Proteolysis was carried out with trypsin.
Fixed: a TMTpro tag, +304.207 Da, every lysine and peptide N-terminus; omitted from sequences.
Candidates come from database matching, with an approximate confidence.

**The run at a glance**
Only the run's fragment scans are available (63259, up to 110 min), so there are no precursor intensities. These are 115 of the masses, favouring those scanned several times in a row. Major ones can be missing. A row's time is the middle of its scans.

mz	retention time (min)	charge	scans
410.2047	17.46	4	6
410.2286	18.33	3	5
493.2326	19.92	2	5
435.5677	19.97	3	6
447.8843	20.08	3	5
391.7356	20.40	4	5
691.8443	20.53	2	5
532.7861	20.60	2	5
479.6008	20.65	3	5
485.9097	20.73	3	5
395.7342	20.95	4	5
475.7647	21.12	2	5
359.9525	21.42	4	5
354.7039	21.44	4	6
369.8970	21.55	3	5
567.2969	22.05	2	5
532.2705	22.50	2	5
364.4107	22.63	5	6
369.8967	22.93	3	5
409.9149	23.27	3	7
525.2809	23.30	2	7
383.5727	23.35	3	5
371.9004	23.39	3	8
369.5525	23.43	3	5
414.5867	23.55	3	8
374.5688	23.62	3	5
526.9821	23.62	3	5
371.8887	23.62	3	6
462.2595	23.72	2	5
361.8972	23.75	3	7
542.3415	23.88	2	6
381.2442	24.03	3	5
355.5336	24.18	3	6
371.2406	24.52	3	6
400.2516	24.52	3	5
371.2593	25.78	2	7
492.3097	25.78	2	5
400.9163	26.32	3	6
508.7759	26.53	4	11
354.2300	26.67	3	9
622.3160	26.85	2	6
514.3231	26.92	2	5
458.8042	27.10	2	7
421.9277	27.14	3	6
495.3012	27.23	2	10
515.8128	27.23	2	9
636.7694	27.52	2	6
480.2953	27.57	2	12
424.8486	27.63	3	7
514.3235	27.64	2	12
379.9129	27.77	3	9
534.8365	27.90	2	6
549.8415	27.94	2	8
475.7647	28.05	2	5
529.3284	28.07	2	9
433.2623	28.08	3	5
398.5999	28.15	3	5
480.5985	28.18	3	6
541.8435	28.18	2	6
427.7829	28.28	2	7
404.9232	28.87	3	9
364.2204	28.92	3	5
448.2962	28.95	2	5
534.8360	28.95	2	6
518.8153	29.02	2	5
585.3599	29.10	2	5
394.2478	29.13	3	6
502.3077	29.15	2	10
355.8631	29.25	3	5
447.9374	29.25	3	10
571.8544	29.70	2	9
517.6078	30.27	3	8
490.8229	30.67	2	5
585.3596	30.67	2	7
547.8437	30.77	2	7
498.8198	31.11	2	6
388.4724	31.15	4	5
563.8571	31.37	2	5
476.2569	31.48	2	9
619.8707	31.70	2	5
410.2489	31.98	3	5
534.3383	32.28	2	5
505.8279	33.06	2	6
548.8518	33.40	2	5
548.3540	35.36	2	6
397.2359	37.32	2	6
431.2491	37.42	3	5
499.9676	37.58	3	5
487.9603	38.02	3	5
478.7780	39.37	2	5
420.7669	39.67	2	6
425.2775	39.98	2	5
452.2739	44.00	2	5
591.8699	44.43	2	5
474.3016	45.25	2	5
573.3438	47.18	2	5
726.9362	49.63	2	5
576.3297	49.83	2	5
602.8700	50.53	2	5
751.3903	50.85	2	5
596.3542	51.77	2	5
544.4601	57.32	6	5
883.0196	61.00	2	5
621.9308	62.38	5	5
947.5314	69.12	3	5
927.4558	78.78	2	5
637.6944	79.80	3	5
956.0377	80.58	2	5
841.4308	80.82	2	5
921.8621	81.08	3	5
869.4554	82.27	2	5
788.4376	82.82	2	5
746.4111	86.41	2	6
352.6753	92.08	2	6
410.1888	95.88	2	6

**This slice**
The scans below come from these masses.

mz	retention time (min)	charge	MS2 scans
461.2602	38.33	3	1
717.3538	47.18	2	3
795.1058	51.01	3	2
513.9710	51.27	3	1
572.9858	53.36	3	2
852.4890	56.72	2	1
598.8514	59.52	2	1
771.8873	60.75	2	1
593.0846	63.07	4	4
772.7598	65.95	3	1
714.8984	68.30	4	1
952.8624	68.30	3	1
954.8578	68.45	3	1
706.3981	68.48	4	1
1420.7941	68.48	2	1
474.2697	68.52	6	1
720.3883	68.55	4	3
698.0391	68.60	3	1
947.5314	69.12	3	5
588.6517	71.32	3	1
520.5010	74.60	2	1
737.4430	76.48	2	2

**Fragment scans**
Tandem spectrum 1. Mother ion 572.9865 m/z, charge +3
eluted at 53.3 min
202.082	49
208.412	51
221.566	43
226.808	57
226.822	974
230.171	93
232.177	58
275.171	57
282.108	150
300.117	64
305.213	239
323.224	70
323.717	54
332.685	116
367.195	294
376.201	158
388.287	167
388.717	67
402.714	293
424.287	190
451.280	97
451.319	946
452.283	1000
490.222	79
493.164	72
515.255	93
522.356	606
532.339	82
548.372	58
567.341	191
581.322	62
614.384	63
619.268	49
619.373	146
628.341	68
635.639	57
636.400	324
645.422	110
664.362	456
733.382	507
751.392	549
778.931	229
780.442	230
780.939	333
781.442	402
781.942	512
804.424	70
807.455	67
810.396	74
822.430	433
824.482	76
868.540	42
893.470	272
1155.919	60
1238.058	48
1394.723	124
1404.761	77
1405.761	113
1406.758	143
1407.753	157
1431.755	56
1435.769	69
Assignment: FPDSAATSNAK
Posterior probability: 0.99
Could also be: nothing close
Peaks accounted for: y1 at 451.319; y2 at 522.356; y3 at 636.400; y5 at 824.482; b1 at 452.283; b3 at 664.362; b4 at 751.392; b5 at 822.430; b6 at 893.470; y3-NH3 at 619.373; y5-NH3 at 807.455; b4-H2O at 733.382; b5-H2O at 804.424; a1 at 424.287; internal SN at 202.082; internal PDS-H2O at 282.108; internal PDS at 300.117; tag ion at 305.213

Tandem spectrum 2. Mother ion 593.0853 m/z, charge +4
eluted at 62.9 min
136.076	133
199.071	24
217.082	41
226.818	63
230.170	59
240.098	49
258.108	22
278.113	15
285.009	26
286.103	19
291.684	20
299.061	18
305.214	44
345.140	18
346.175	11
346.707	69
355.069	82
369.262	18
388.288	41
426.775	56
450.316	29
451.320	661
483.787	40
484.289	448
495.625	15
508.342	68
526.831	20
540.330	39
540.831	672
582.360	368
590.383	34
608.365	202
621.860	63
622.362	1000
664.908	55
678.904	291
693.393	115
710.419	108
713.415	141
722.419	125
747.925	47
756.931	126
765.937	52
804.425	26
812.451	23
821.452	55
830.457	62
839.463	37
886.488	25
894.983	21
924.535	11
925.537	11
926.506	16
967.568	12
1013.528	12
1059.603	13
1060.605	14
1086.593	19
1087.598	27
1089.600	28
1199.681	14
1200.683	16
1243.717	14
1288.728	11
Assignment: KDDLYLSSEQMK
Posterior probability: 0.99
Could also be: nothing close
Peaks accounted for: y1 at 451.320; y2 at 582.360; y2(2+) at 291.684; y3 at 710.419; y4 at 839.463; y6 at 1013.528; b1(2+) at 369.262; b2(2+) at 426.775; b3 at 967.568; b3(2+) at 484.289; b4(2+) at 540.831; b5 at 1243.717; b5(2+) at 622.362; b6(2+) at 678.904; b7(2+) at 722.419; b8(2+) at 765.937; b9(2+) at 830.457; y3-NH3 at 693.393; y4-H2O at 821.452; b7-H2O(2+) at 713.415; b8-H2O(2+) at 756.931; internal SE-H2O at 199.071; internal SE at 217.082; internal EQ-H2O at 240.098; internal EQ at 258.108; internal SEQ at 345.140; immonium Y at 136.076; tag ion at 305.214

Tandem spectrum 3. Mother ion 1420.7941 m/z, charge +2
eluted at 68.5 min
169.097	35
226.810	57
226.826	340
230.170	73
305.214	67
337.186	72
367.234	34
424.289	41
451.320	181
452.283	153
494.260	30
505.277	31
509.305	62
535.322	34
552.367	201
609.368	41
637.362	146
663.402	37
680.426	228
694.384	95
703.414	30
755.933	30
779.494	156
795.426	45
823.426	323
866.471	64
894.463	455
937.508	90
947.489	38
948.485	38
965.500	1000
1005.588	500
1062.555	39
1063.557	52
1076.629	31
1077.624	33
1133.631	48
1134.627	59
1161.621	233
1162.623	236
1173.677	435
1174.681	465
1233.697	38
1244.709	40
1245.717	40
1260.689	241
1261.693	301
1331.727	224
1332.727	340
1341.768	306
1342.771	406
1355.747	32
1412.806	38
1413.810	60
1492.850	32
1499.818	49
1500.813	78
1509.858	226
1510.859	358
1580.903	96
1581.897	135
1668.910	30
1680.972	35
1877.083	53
Assignment: FGQGEAAPVVAPAPAPAPEVQTK
Posterior probability: 0.99
Could also be: nothing close
Peaks accounted for: y1 at 451.320; y2 at 552.367; y3 at 680.426; y4 at 779.494; y6 at 1005.588; y7 at 1076.629; y8 at 1173.677; y9 at 1244.709; y10 at 1341.768; y11 at 1412.806; y12 at 1509.858; y13 at 1580.903; b1 at 452.283; b2 at 509.305; b3 at 637.362; b4 at 694.384; b5 at 823.426; b6 at 894.463; b7 at 965.500; b8 at 1062.555; b9 at 1161.621; b10 at 1260.689; b11 at 1331.727; b13 at 1499.818; y3-NH3 at 663.402; b7-H2O at 947.489; a1 at 424.289; a3 at 609.368; a5 at 795.426; a6 at 866.471; a7 at 937.508; a9 at 1133.631; internal AP at 169.097; internal APAP at 337.186; internal APVV at 367.234; internal PAPEV at 494.260; internal PAPAPA at 505.277; internal PVVAPA at 535.322; tag ion at 305.214; b7-H2O 13C at 948.485; y7 13C at 1077.624; a9 13C at 1134.627; b9 13C at 1162.623; y8 13C at 1174.681; y9 13C at 1245.717; b10 13C at 1261.693; b11 13C at 1332.727; y10 13C at 1342.771; y11 13C at 1413.810; b13 13C at 1500.813; y12 13C at 1510.859; y13 13C at 1581.897

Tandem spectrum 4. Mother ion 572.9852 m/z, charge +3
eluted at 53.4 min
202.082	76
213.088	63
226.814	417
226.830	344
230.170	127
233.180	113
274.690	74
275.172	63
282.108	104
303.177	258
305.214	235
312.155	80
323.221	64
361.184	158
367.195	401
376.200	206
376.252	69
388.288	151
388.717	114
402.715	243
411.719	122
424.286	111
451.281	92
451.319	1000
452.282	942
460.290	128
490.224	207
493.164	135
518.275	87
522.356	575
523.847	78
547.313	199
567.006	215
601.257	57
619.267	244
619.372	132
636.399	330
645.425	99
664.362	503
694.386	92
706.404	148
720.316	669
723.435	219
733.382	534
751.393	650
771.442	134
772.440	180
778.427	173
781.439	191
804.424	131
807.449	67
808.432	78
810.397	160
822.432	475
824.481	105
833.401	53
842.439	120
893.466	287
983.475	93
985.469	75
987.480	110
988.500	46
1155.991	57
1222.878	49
The same precursor as scan 1 and at about the same time. Shared peaks include that scan's b3, b4, b5, b6, y1, y2, y3 and y5.
Assignment: FPDSAATSNAK
Posterior probability: 0.99
Could also be: nothing close
Peaks accounted for: y1 at 451.319; y2 at 522.356; y3 at 636.399; y4 at 723.435; y5 at 824.481; b1 at 452.282; b3 at 664.362; b4 at 751.393; b5 at 822.432; b6 at 893.466; y3-NH3 at 619.372; y4-NH3 at 706.404; y5-NH3 at 807.449; b4-H2O at 733.382; b5-H2O at 804.424; a1 at 424.286; internal SN at 202.082; internal PD at 213.088; tag ion at 305.214

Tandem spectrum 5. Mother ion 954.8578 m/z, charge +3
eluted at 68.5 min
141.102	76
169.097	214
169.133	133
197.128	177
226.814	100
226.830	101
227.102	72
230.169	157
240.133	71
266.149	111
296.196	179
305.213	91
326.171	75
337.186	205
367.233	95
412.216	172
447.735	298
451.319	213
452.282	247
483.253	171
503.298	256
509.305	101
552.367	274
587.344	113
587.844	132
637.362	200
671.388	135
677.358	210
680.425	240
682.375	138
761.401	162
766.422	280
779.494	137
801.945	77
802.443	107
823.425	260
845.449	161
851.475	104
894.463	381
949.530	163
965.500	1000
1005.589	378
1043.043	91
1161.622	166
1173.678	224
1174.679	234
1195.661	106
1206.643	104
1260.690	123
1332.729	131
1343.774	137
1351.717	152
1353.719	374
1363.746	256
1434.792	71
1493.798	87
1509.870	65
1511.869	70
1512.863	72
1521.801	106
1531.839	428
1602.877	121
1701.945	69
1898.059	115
Assignment: unassigned

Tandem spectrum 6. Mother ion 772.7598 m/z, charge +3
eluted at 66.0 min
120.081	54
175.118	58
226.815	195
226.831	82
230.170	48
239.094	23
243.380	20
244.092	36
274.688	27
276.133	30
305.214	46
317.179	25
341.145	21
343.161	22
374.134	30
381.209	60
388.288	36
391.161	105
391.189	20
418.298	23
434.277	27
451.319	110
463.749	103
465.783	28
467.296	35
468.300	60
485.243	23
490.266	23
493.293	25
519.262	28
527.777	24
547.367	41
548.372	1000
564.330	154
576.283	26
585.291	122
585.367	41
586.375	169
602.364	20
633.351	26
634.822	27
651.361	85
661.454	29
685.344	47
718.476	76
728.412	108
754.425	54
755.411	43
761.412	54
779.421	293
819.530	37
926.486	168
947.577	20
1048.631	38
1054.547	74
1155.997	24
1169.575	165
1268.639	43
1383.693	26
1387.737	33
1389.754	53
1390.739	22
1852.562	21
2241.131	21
Assignment: STASQFQDVTGATGIPK
Posterior probability: 0.99
Could also be: nothing close
Peaks accounted for: y1 at 451.319; y2 at 548.372; y2(2+) at 274.688; y3 at 661.454; y4 at 718.476; y5 at 819.530; y7 at 947.577; y8 at 1048.631; b2 at 493.293; b3 at 564.330; b4 at 651.361; b5 at 779.421; b6 at 926.486; b7 at 1054.547; b8 at 1169.575; b9 at 1268.639; y7-NH3(2+) at 465.783; b4-H2O at 633.351; b5-H2O at 761.412; internal QD at 244.092; internal QF at 276.133; internal QDV at 343.161; internal FQD at 391.161; immonium F at 120.081; tag ion at 305.214

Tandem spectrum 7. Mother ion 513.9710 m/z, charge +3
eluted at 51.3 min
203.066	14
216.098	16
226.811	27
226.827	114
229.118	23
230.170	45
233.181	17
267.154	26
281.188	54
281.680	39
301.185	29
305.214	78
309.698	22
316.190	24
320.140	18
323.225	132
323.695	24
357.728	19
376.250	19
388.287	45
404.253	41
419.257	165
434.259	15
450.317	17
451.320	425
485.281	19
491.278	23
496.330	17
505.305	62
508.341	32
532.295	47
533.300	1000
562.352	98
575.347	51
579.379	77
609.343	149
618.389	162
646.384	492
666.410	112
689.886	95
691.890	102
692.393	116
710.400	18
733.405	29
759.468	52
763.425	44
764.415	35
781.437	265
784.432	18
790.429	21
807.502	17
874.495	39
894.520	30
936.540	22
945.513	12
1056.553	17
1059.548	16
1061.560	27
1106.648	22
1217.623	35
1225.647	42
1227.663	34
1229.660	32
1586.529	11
Assignment: NNLIDSQK
Posterior probability: 0.99
Could also be: nothing close
Peaks accounted for: y1 at 451.320; y2 at 579.379; y3 at 666.410; y4 at 781.437; y5 at 894.520; b1 at 419.257; b2 at 533.300; b3 at 646.384; b4 at 759.468; b5 at 874.495; y2-NH3 at 562.352; y2-NH3(2+) at 281.680; y4-H2O at 763.425; y4-NH3 at 764.415; a2 at 505.305; a3 at 618.389; internal DS at 203.066; internal SQ at 216.098; internal ID at 229.118; tag ion at 305.214

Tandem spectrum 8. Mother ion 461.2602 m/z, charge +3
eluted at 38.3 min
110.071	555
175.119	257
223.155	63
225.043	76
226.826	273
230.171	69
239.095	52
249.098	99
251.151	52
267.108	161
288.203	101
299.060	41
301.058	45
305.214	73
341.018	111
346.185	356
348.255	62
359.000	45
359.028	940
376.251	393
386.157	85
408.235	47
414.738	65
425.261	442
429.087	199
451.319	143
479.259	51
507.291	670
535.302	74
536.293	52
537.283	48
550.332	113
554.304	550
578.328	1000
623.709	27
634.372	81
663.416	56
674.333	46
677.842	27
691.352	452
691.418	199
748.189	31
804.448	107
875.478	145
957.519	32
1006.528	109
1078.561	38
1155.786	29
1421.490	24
Assignment: AMAIHEHIR
Posterior probability: 0.99
Could also be: nothing close
Peaks accounted for: y1 at 175.119; y2 at 288.203; y3 at 425.261; y4 at 554.304; y5(2+) at 346.185; y6 at 804.448; y7 at 875.478; y8 at 1006.528; b1 at 376.251; b2 at 507.291; b3 at 578.328; b4 at 691.418; b5(2+) at 414.738; b6 at 957.519; b6(2+) at 479.259; y3-NH3 at 408.235; y4-H2O at 536.293; y4-NH3 at 537.283; y5-NH3 at 674.333; a1 at 348.255; a3 at 550.332; a4 at 663.416; internal IH-CO at 223.155; internal HE-H2O at 249.098; internal IH at 251.151; internal HE at 267.108; immonium H at 110.071; tag ion at 305.214

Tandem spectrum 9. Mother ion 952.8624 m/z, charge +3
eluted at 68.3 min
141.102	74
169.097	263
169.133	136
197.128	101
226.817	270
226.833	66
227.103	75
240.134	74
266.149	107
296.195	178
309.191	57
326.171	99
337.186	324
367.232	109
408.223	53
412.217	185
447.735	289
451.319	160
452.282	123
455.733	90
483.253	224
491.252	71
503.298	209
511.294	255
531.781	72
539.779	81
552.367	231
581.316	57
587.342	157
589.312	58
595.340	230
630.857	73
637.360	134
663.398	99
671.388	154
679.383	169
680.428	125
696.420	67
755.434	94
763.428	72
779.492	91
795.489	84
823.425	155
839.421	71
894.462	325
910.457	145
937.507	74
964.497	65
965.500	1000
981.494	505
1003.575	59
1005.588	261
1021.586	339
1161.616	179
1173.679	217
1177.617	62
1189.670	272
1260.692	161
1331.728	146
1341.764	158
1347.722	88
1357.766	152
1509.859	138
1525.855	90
Assignment: FGQGEAAPVVAP[Oxidation]APAPAPEVQTK
Posterior probability: 0.40
Could also be: FGQGEAAPVVAPAP[Oxidation]APAPEVQTK [0.25]
Fragments explained for the leading candidate: y1 at 451.319; y2 at 552.367; y3 at 680.428; y4 at 779.492; y6 at 1005.588; y6(2+) at 503.298; y8 at 1173.679; y8(2+) at 587.342; y10 at 1341.764; y10(2+) at 671.388; y12 at 1525.855; y12(2+) at 763.428; b1 at 452.282; b3 at 637.360; b5 at 823.425; b6 at 894.462; b7 at 965.500; b9 at 1161.616; b10 at 1260.692; b11 at 1331.728; y3-NH3 at 663.398; a7 at 937.507; internal AP-CO at 141.102; internal AP at 169.097; internal PV-CO at 169.133; internal PV at 197.128; internal PE at 227.103; internal AAP at 240.134; internal PAP at 266.149; internal PVV at 296.195; internal PEV at 326.171; internal APAP at 337.186; internal APVV at 367.232

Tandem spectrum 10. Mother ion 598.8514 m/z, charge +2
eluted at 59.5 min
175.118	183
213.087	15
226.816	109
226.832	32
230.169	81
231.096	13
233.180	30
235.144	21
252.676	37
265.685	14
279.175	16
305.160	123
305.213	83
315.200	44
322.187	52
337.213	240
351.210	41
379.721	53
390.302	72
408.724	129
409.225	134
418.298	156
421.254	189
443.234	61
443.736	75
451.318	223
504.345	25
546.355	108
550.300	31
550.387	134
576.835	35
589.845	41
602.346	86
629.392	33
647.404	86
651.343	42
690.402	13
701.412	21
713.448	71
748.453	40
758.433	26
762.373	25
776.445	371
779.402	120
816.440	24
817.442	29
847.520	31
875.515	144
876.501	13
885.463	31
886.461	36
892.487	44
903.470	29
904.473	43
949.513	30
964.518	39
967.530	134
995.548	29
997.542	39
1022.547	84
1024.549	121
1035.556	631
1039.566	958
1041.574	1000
Assignment: IQTEVFR
Posterior probability: 0.99
Could also be: nothing close
Peaks accounted for: y1 at 175.118; y2 at 322.187; y3 at 421.254; y4 at 550.300; y5 at 651.343; y6 at 779.402; b1 at 418.298; b2 at 546.355; b3 at 647.404; b4 at 776.445; b5 at 875.515; y2-NH3 at 305.160; y6-NH3 at 762.373; b3-H2O at 629.392; b4-H2O at 758.433; a1 at 390.302; a4 at 748.453; a5 at 847.520; precursor-H2O(2+) at 589.845; tag ion at 305.213

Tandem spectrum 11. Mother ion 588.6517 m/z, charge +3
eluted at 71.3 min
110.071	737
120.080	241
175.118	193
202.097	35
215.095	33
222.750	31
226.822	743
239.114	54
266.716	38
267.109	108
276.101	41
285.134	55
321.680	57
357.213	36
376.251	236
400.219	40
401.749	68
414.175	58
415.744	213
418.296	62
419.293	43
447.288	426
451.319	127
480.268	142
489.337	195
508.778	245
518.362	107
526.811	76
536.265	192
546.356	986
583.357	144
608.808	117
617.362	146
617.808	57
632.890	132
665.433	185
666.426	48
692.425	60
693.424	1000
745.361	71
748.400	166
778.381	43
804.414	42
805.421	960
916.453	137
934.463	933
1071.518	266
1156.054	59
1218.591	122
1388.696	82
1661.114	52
Assignment: AAVFHEGMSIIER
Posterior probability: 0.99
Could also be: nothing close
Peaks accounted for: y1 at 175.118; y5 at 617.362; y6 at 748.400; y7 at 805.421; y8 at 934.463; y9 at 1071.518; y9(2+) at 536.265; y10 at 1218.591; y12 at 1388.696; b1 at 376.251; b2 at 447.288; b3 at 546.356; b4 at 693.424; b5(2+) at 415.744; b6(2+) at 480.268; b7(2+) at 508.778; b9(2+) at 617.808; y3-NH3 at 400.219; y8-H2O at 916.453; b9-H2O(2+) at 608.808; a2 at 419.293; a3 at 518.362; a4 at 665.433; internal HE-CO at 239.114; internal HE at 267.109; internal GMS at 276.101; internal FH at 285.134; internal FHE at 414.175; immonium H at 110.071; immonium F at 120.080

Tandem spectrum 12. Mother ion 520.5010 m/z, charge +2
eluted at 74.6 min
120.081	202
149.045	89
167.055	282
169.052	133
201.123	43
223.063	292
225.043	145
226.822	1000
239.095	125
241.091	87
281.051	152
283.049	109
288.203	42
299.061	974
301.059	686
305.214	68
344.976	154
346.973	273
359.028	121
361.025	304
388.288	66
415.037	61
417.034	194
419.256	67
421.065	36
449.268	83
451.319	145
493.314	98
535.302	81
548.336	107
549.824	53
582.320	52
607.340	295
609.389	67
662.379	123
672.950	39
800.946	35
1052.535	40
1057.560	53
Assignment: no confident match

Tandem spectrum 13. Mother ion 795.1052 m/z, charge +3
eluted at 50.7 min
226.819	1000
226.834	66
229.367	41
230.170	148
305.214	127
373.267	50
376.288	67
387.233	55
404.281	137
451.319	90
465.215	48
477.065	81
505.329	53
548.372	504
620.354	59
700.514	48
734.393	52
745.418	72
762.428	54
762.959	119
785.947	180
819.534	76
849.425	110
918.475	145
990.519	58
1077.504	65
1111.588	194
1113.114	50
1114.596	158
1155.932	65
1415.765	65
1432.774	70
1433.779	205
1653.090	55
Assignment: VTNDN[Deamidated]NNYYKPK
Posterior probability: 0.60
Could also be: VTN[Deamidated]DNNNYYKPK [0.30]
Fragments explained for the leading candidate: y1 at 451.319; y2 at 548.372; y11(2+) at 990.519; b1 at 404.281; b2 at 505.329; b4 at 734.393; b5 at 849.425; b7 at 1077.504; b10(2+) at 918.475; a1 at 376.288; tag ion at 305.214

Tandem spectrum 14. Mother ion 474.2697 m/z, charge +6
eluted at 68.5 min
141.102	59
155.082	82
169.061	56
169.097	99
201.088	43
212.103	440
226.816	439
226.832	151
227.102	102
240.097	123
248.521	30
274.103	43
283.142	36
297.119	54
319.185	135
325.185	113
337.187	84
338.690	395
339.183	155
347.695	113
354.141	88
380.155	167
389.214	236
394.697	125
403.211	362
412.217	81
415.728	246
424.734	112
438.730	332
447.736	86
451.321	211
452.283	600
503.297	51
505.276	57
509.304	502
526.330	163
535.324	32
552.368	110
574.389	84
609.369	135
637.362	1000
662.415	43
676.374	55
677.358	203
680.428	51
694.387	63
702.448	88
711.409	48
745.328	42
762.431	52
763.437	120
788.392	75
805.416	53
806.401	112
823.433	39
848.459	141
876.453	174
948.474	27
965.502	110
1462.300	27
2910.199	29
The same neutral mass as scan 3, at another charge and at about the same time. The peaks in common include scan 3's b2, b3, b4, b5, b7, y1, y2 and y3.
Assignment: FGQGEAAPVVAPAPAPAPEVQTK
Posterior probability: 0.90
Could also be: nothing close
Peaks accounted for: y1 at 451.321; y2 at 552.368; y3 at 680.428; y6(2+) at 503.297; b1 at 452.283; b2 at 509.304; b3 at 637.362; b4 at 694.387; b5 at 823.433; b7 at 965.502; y3-H2O at 662.415; b4-H2O at 676.374; b4-NH3 at 677.358; b5-H2O at 805.416; b5-NH3 at 806.401; b6-H2O at 876.453; b7-NH3 at 948.474; a3 at 609.369; internal APAP at 337.187; internal PAPAPA at 505.276; internal PVVAPA at 535.324

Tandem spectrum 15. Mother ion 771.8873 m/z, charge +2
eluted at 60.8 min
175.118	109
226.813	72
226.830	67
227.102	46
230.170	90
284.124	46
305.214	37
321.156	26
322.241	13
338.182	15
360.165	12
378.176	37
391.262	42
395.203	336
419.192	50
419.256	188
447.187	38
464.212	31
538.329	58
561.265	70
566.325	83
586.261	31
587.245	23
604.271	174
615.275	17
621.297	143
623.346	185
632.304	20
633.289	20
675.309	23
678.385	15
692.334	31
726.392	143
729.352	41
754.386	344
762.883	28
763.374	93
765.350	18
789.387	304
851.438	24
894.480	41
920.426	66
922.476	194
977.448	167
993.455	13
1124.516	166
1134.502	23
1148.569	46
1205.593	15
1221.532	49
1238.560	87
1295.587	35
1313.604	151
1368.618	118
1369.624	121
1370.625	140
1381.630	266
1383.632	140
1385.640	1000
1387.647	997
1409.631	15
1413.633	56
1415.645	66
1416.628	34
Assignment: NFGMPAPEGYR
Posterior probability: 0.99
Could also be: nothing close
Peaks accounted for: y1 at 175.118; y2 at 338.182; y3 at 395.203; y5 at 621.297; y6 at 692.334; y7 at 789.387; y8 at 920.426; y9 at 977.448; y10 at 1124.516; b1 at 419.256; b2 at 566.325; b3 at 623.346; b4 at 754.386; b5 at 851.438; b6 at 922.476; b8 at 1148.569; b9 at 1205.593; y2-NH3 at 321.156; y3-NH3 at 378.176; y5-NH3 at 604.271; y6-NH3 at 675.309; a1 at 391.262; a2 at 538.329; a4 at 726.392; a6 at 894.480; precursor-H2O(2+) at 762.883; precursor-NH3(2+) at 763.374; internal PE at 227.102; internal PEG at 284.124; internal PEGY at 447.187; internal PAPEGY at 615.275; tag ion at 305.214

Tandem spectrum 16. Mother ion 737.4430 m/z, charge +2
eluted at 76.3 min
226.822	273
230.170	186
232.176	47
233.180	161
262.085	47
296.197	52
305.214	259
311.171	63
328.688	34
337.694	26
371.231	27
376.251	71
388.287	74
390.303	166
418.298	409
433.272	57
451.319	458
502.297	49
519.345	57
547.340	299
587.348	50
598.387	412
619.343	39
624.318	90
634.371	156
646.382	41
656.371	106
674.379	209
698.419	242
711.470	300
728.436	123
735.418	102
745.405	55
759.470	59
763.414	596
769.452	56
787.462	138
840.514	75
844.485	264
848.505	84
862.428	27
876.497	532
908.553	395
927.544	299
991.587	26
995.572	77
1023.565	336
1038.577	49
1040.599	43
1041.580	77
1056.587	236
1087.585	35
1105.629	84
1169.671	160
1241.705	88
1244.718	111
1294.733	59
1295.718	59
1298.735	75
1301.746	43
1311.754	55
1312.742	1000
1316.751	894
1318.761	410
Assignment: LESELFK
Posterior probability: 0.50
Could also be: IESELFK [0.50]
Fragments explained for the leading candidate: y1 at 451.319; y2 at 598.387; y3 at 711.470; y4 at 840.514; y5 at 927.544; y6 at 1056.587; b1 at 418.298; b2 at 547.340; b3 at 634.371; b4 at 763.414; b5 at 876.497; b6 at 1023.565; y6-H2O at 1038.577; b4-H2O at 745.405; a1 at 390.303; a2 at 519.345; a4 at 735.418; a5 at 848.505; a6 at 995.572; precursor-H2O(2+) at 728.436; tag ion at 305.214
Likely also present: AGPGSLGPVNM[Oxidation]PIPVVIDR (3+), giving b2 at 433.272; y4 at 502.297; b4 at 587.348; b5 at 674.379; y6 at 698.419; b6 at 787.462; b7 at 844.485; y8 at 908.553; b9 at 1040.599

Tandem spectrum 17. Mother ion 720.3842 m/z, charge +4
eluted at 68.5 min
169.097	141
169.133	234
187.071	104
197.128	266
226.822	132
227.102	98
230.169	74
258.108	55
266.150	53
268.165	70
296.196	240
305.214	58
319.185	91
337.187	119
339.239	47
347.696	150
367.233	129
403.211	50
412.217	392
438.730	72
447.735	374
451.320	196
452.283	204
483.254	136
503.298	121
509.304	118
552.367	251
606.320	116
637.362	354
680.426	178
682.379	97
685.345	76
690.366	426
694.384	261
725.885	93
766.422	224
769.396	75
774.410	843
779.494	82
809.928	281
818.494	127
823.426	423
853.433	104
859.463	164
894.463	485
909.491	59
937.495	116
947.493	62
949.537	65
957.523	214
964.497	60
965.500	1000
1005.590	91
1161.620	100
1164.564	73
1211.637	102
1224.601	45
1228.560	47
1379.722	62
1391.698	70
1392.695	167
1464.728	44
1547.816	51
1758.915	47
Assignment: not identified

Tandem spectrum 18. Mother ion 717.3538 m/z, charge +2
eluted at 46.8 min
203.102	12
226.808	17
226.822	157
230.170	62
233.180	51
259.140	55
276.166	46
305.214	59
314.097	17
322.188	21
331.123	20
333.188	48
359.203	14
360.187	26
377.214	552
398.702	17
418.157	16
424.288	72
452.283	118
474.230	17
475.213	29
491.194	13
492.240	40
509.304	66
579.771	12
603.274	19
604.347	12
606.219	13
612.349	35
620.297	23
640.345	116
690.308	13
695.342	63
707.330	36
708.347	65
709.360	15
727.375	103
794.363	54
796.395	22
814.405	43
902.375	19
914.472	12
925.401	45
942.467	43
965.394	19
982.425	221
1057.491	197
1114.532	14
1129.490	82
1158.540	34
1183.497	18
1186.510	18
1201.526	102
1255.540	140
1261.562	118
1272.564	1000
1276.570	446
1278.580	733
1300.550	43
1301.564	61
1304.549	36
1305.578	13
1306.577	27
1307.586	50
Assignment: FGMSSQDTTR
Posterior probability: 0.99
Could also be: nothing close
Peaks accounted for: y2 at 276.166; y3 at 377.214; y4 at 492.240; y5 at 620.297; y6 at 707.330; y7 at 794.363; y8 at 925.401; y9 at 982.425; b1 at 452.283; b2 at 509.304; b3 at 640.345; b4 at 727.375; b5 at 814.405; b6 at 942.467; b7 at 1057.491; b8 at 1158.540; y2-NH3 at 259.140; y3-H2O at 359.203; y3-NH3 at 360.187; y4-H2O at 474.230; y4-NH3 at 475.213; y5-NH3 at 603.274; y6-NH3 at 690.308; y9-NH3 at 965.394; b4-H2O at 709.360; b5-H2O at 796.395; a1 at 424.288; a3 at 612.349; a6 at 914.472; precursor-H2O(2+) at 708.347; internal SQD at 331.123; internal SSQD at 418.157; tag ion at 305.214

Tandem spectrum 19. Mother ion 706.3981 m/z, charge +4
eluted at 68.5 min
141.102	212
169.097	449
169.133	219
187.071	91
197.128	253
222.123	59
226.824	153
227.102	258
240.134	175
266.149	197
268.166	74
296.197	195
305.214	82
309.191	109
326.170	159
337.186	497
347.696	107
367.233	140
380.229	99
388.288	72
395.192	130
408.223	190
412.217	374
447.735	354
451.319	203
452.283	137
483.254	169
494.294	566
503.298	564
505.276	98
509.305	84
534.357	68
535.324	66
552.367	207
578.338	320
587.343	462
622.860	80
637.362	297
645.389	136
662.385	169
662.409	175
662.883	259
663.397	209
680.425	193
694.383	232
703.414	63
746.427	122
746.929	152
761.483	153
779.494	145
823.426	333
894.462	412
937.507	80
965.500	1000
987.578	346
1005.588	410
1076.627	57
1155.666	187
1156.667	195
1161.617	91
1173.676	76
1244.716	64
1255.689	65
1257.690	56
Assignment: no confident match

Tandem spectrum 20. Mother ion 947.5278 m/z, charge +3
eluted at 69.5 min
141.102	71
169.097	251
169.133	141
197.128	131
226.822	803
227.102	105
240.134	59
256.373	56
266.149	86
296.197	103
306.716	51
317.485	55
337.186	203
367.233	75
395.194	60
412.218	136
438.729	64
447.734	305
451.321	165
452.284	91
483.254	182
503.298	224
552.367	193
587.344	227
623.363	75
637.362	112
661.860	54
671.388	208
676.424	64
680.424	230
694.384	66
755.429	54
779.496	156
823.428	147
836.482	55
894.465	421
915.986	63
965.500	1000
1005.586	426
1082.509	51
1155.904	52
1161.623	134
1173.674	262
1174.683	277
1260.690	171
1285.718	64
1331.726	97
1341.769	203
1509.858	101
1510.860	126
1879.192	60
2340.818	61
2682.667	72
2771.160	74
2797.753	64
The same neutral mass as scan 3, at another charge. The peaks in common include scan 3's y1, y2, y3, y4, y6, y8, y10 and y12.
Assignment: FGQGEAAPVVAPAPAPAPEVQTK
Posterior probability: 0.99
Could also be: nothing close
Peaks accounted for: y1 at 451.321; y2 at 552.367; y3 at 680.424; y4 at 779.496; y6 at 1005.586; y6(2+) at 503.298; y8 at 1173.674; y8(2+) at 587.344; y10 at 1341.769; y10(2+) at 671.388; y12 at 1509.858; y12(2+) at 755.429; b1 at 452.284; b3 at 637.362; b4 at 694.384; b5 at 823.428; b6 at 894.465; b7 at 965.500; b9 at 1161.623; b10 at 1260.690; b11 at 1331.726; internal AP-CO at 141.102; internal AP at 169.097; internal PV-CO at 169.133; internal PV at 197.128; internal PE at 227.102; internal AAP at 240.134; internal PAP at 266.149; internal PVV at 296.197; internal APAP at 337.186; internal APVV at 367.233; internal PAPE at 395.194; y8 13C at 1174.683; y12 13C at 1510.860

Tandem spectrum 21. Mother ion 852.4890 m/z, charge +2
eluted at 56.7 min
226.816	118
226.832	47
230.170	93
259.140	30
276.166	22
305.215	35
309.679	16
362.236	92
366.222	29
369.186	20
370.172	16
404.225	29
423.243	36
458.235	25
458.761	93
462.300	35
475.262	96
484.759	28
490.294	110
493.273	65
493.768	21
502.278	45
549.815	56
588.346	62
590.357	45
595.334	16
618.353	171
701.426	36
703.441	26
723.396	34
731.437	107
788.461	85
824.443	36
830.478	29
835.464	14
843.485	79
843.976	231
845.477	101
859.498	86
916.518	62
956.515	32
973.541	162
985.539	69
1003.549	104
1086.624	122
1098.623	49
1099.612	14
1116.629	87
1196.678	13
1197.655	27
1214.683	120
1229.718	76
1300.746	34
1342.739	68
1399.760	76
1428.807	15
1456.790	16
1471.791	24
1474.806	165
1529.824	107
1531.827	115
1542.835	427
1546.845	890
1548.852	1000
Assignment: GQQLNASIIAQTR
Posterior probability: 0.99
Could also be: nothing close
Peaks accounted for: y2 at 276.166; y3 at 404.225; y4 at 475.262; y5 at 588.346; y6 at 701.426; y7 at 788.461; y8 at 859.498; y9 at 973.541; y10 at 1086.624; y11 at 1214.683; y12 at 1342.739; b1 at 362.236; b2 at 490.294; b3 at 618.353; b4 at 731.437; b5 at 845.477; b6 at 916.518; b7 at 1003.549; b8 at 1116.629; b9 at 1229.718; b10 at 1300.746; b11 at 1428.807; y2-NH3 at 259.140; y4-NH3 at 458.235; y9-NH3 at 956.515; y11-H2O at 1196.678; y11-NH3 at 1197.655; b7-H2O at 985.539; b8-H2O at 1098.623; b8-NH3 at 1099.612; a2 at 462.300; a3 at 590.357; a4 at 703.441; precursor-H2O(2+) at 843.485; precursor-NH3(2+) at 843.976; tag ion at 305.215

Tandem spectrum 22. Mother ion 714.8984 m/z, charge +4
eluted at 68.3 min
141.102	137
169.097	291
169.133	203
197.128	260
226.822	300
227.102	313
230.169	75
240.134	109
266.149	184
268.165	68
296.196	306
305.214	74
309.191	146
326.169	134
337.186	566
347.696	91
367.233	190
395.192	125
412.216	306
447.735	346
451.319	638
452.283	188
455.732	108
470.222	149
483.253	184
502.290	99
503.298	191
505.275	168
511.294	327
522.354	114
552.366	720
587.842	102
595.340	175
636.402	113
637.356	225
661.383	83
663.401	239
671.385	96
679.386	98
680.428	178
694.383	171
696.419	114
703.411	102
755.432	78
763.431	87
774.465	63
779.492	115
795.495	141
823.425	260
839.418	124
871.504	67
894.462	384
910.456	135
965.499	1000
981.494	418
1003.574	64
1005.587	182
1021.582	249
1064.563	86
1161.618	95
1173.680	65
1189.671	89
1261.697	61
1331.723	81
Relative to scan 14, this peptide measures about 15.99 Da heavier. Recurring here: scan 14's b1, b3, b4, b5, b7, y1, y2 and y3. Moved by the same mass, divided by the ion's charge: scan 14's y6(2+) to 511.294.
Assignment: FGQGEAAPVVAPAPAPAP[Oxidation]EVQTK
Posterior probability: 0.60
Could also be: FGQGEAAPVVAPAPAP[Oxidation]APEVQTK [0.10]
Fragments explained for the leading candidate: y1 at 451.319; y2 at 552.366; y3 at 680.428; y4 at 779.492; y6 at 1021.582; y6(2+) at 511.294; y8 at 1189.671; y8(2+) at 595.340; y10(2+) at 679.386; y12(2+) at 763.431; b1 at 452.283; b3 at 637.356; b4 at 694.383; b5 at 823.425; b6 at 894.462; b7 at 965.499; b9 at 1161.618; b11 at 1331.723; y3-NH3 at 663.401; y6-H2O at 1003.574; y6-H2O(2+) at 502.290; internal AP-CO at 141.102; internal AP at 169.097; internal PV-CO at 169.133; internal PV at 197.128; internal AAP at 240.134; internal PAP at 266.149; internal APV at 268.165; internal PVV at 296.196; internal APAP at 337.186; internal APVV at 367.233; internal P[Oxidation]EVQ at 470.222; internal PAPAPA at 505.275; tag ion at 305.214

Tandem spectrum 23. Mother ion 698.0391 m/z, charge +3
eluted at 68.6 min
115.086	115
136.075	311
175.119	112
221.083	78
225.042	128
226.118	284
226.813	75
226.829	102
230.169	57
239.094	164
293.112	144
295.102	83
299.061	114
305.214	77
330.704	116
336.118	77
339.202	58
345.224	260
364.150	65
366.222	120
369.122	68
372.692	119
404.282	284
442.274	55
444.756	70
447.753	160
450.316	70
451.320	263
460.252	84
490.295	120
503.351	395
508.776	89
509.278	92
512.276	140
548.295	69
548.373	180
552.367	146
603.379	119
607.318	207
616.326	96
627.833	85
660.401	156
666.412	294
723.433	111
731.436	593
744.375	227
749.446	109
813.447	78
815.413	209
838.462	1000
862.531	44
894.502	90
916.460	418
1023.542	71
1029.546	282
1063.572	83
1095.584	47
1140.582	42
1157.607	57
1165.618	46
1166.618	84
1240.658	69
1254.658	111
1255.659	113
Assignment: VVYGDPQLTAHFDAVR
Posterior probability: 0.90
Could also be: nothing close
Peaks accounted for: y1 at 175.119; y3 at 345.224; y4 at 460.252; y5 at 607.318; y6 at 744.375; y6(2+) at 372.692; y7 at 815.413; y8 at 916.460; y9 at 1029.546; y10 at 1157.607; y11 at 1254.658; y11(2+) at 627.833; b1 at 404.282; b2 at 503.351; b3 at 666.412; b4 at 723.433; b5 at 838.462; b7 at 1063.572; y10-NH3 at 1140.582; internal PQ at 226.118; internal YGD at 336.118; internal PQL at 339.202; immonium Y at 136.075; tag ion at 305.214; y11 13C at 1255.659
Likely also present: GQIGAYEAALM[Oxidation]NTK (3+), giving y1 at 451.320; b2 at 490.295; y2 at 552.367; b3 at 603.379; b4 at 660.401; b5 at 731.436; y4 at 813.447; b6 at 894.502; b7 at 1023.542; b9 at 1165.618

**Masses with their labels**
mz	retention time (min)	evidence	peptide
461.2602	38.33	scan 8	AMAIHEHIR
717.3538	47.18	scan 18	FGMSSQDTTR
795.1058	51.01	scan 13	VTNDN[Deamidated]NNYYKPK (site uncertain)
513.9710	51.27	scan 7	NNLIDSQK
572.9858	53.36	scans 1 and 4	FPDSAATSNAK
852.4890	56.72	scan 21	GQQLNASIIAQTR
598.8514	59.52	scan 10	IQTEVFR
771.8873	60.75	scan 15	NFGMPAPEGYR
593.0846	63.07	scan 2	KDDLYLSSEQMK
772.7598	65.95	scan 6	STASQFQDVTGATGIPK
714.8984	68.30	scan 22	FGQGEAAPVVAPAPAPAP[Oxidation]EVQTK (uncertain)
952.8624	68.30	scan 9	FGQGEAAPVVAP[Oxidation]APAPAPEVQTK (only a guess)
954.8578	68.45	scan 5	unlabelled
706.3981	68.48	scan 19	unlabelled
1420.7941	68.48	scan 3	FGQGEAAPVVAPAPAPAPEVQTK
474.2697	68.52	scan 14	FGQGEAAPVVAPAPAPAPEVQTK
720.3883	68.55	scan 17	unlabelled
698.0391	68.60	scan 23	VVYGDPQLTAHFDAVR
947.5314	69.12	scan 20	FGQGEAAPVVAPAPAPAPEVQTK
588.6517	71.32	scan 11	AAVFHEGMSIIER
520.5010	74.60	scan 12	unlabelled
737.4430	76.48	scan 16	LESELFK (I or L uncertain)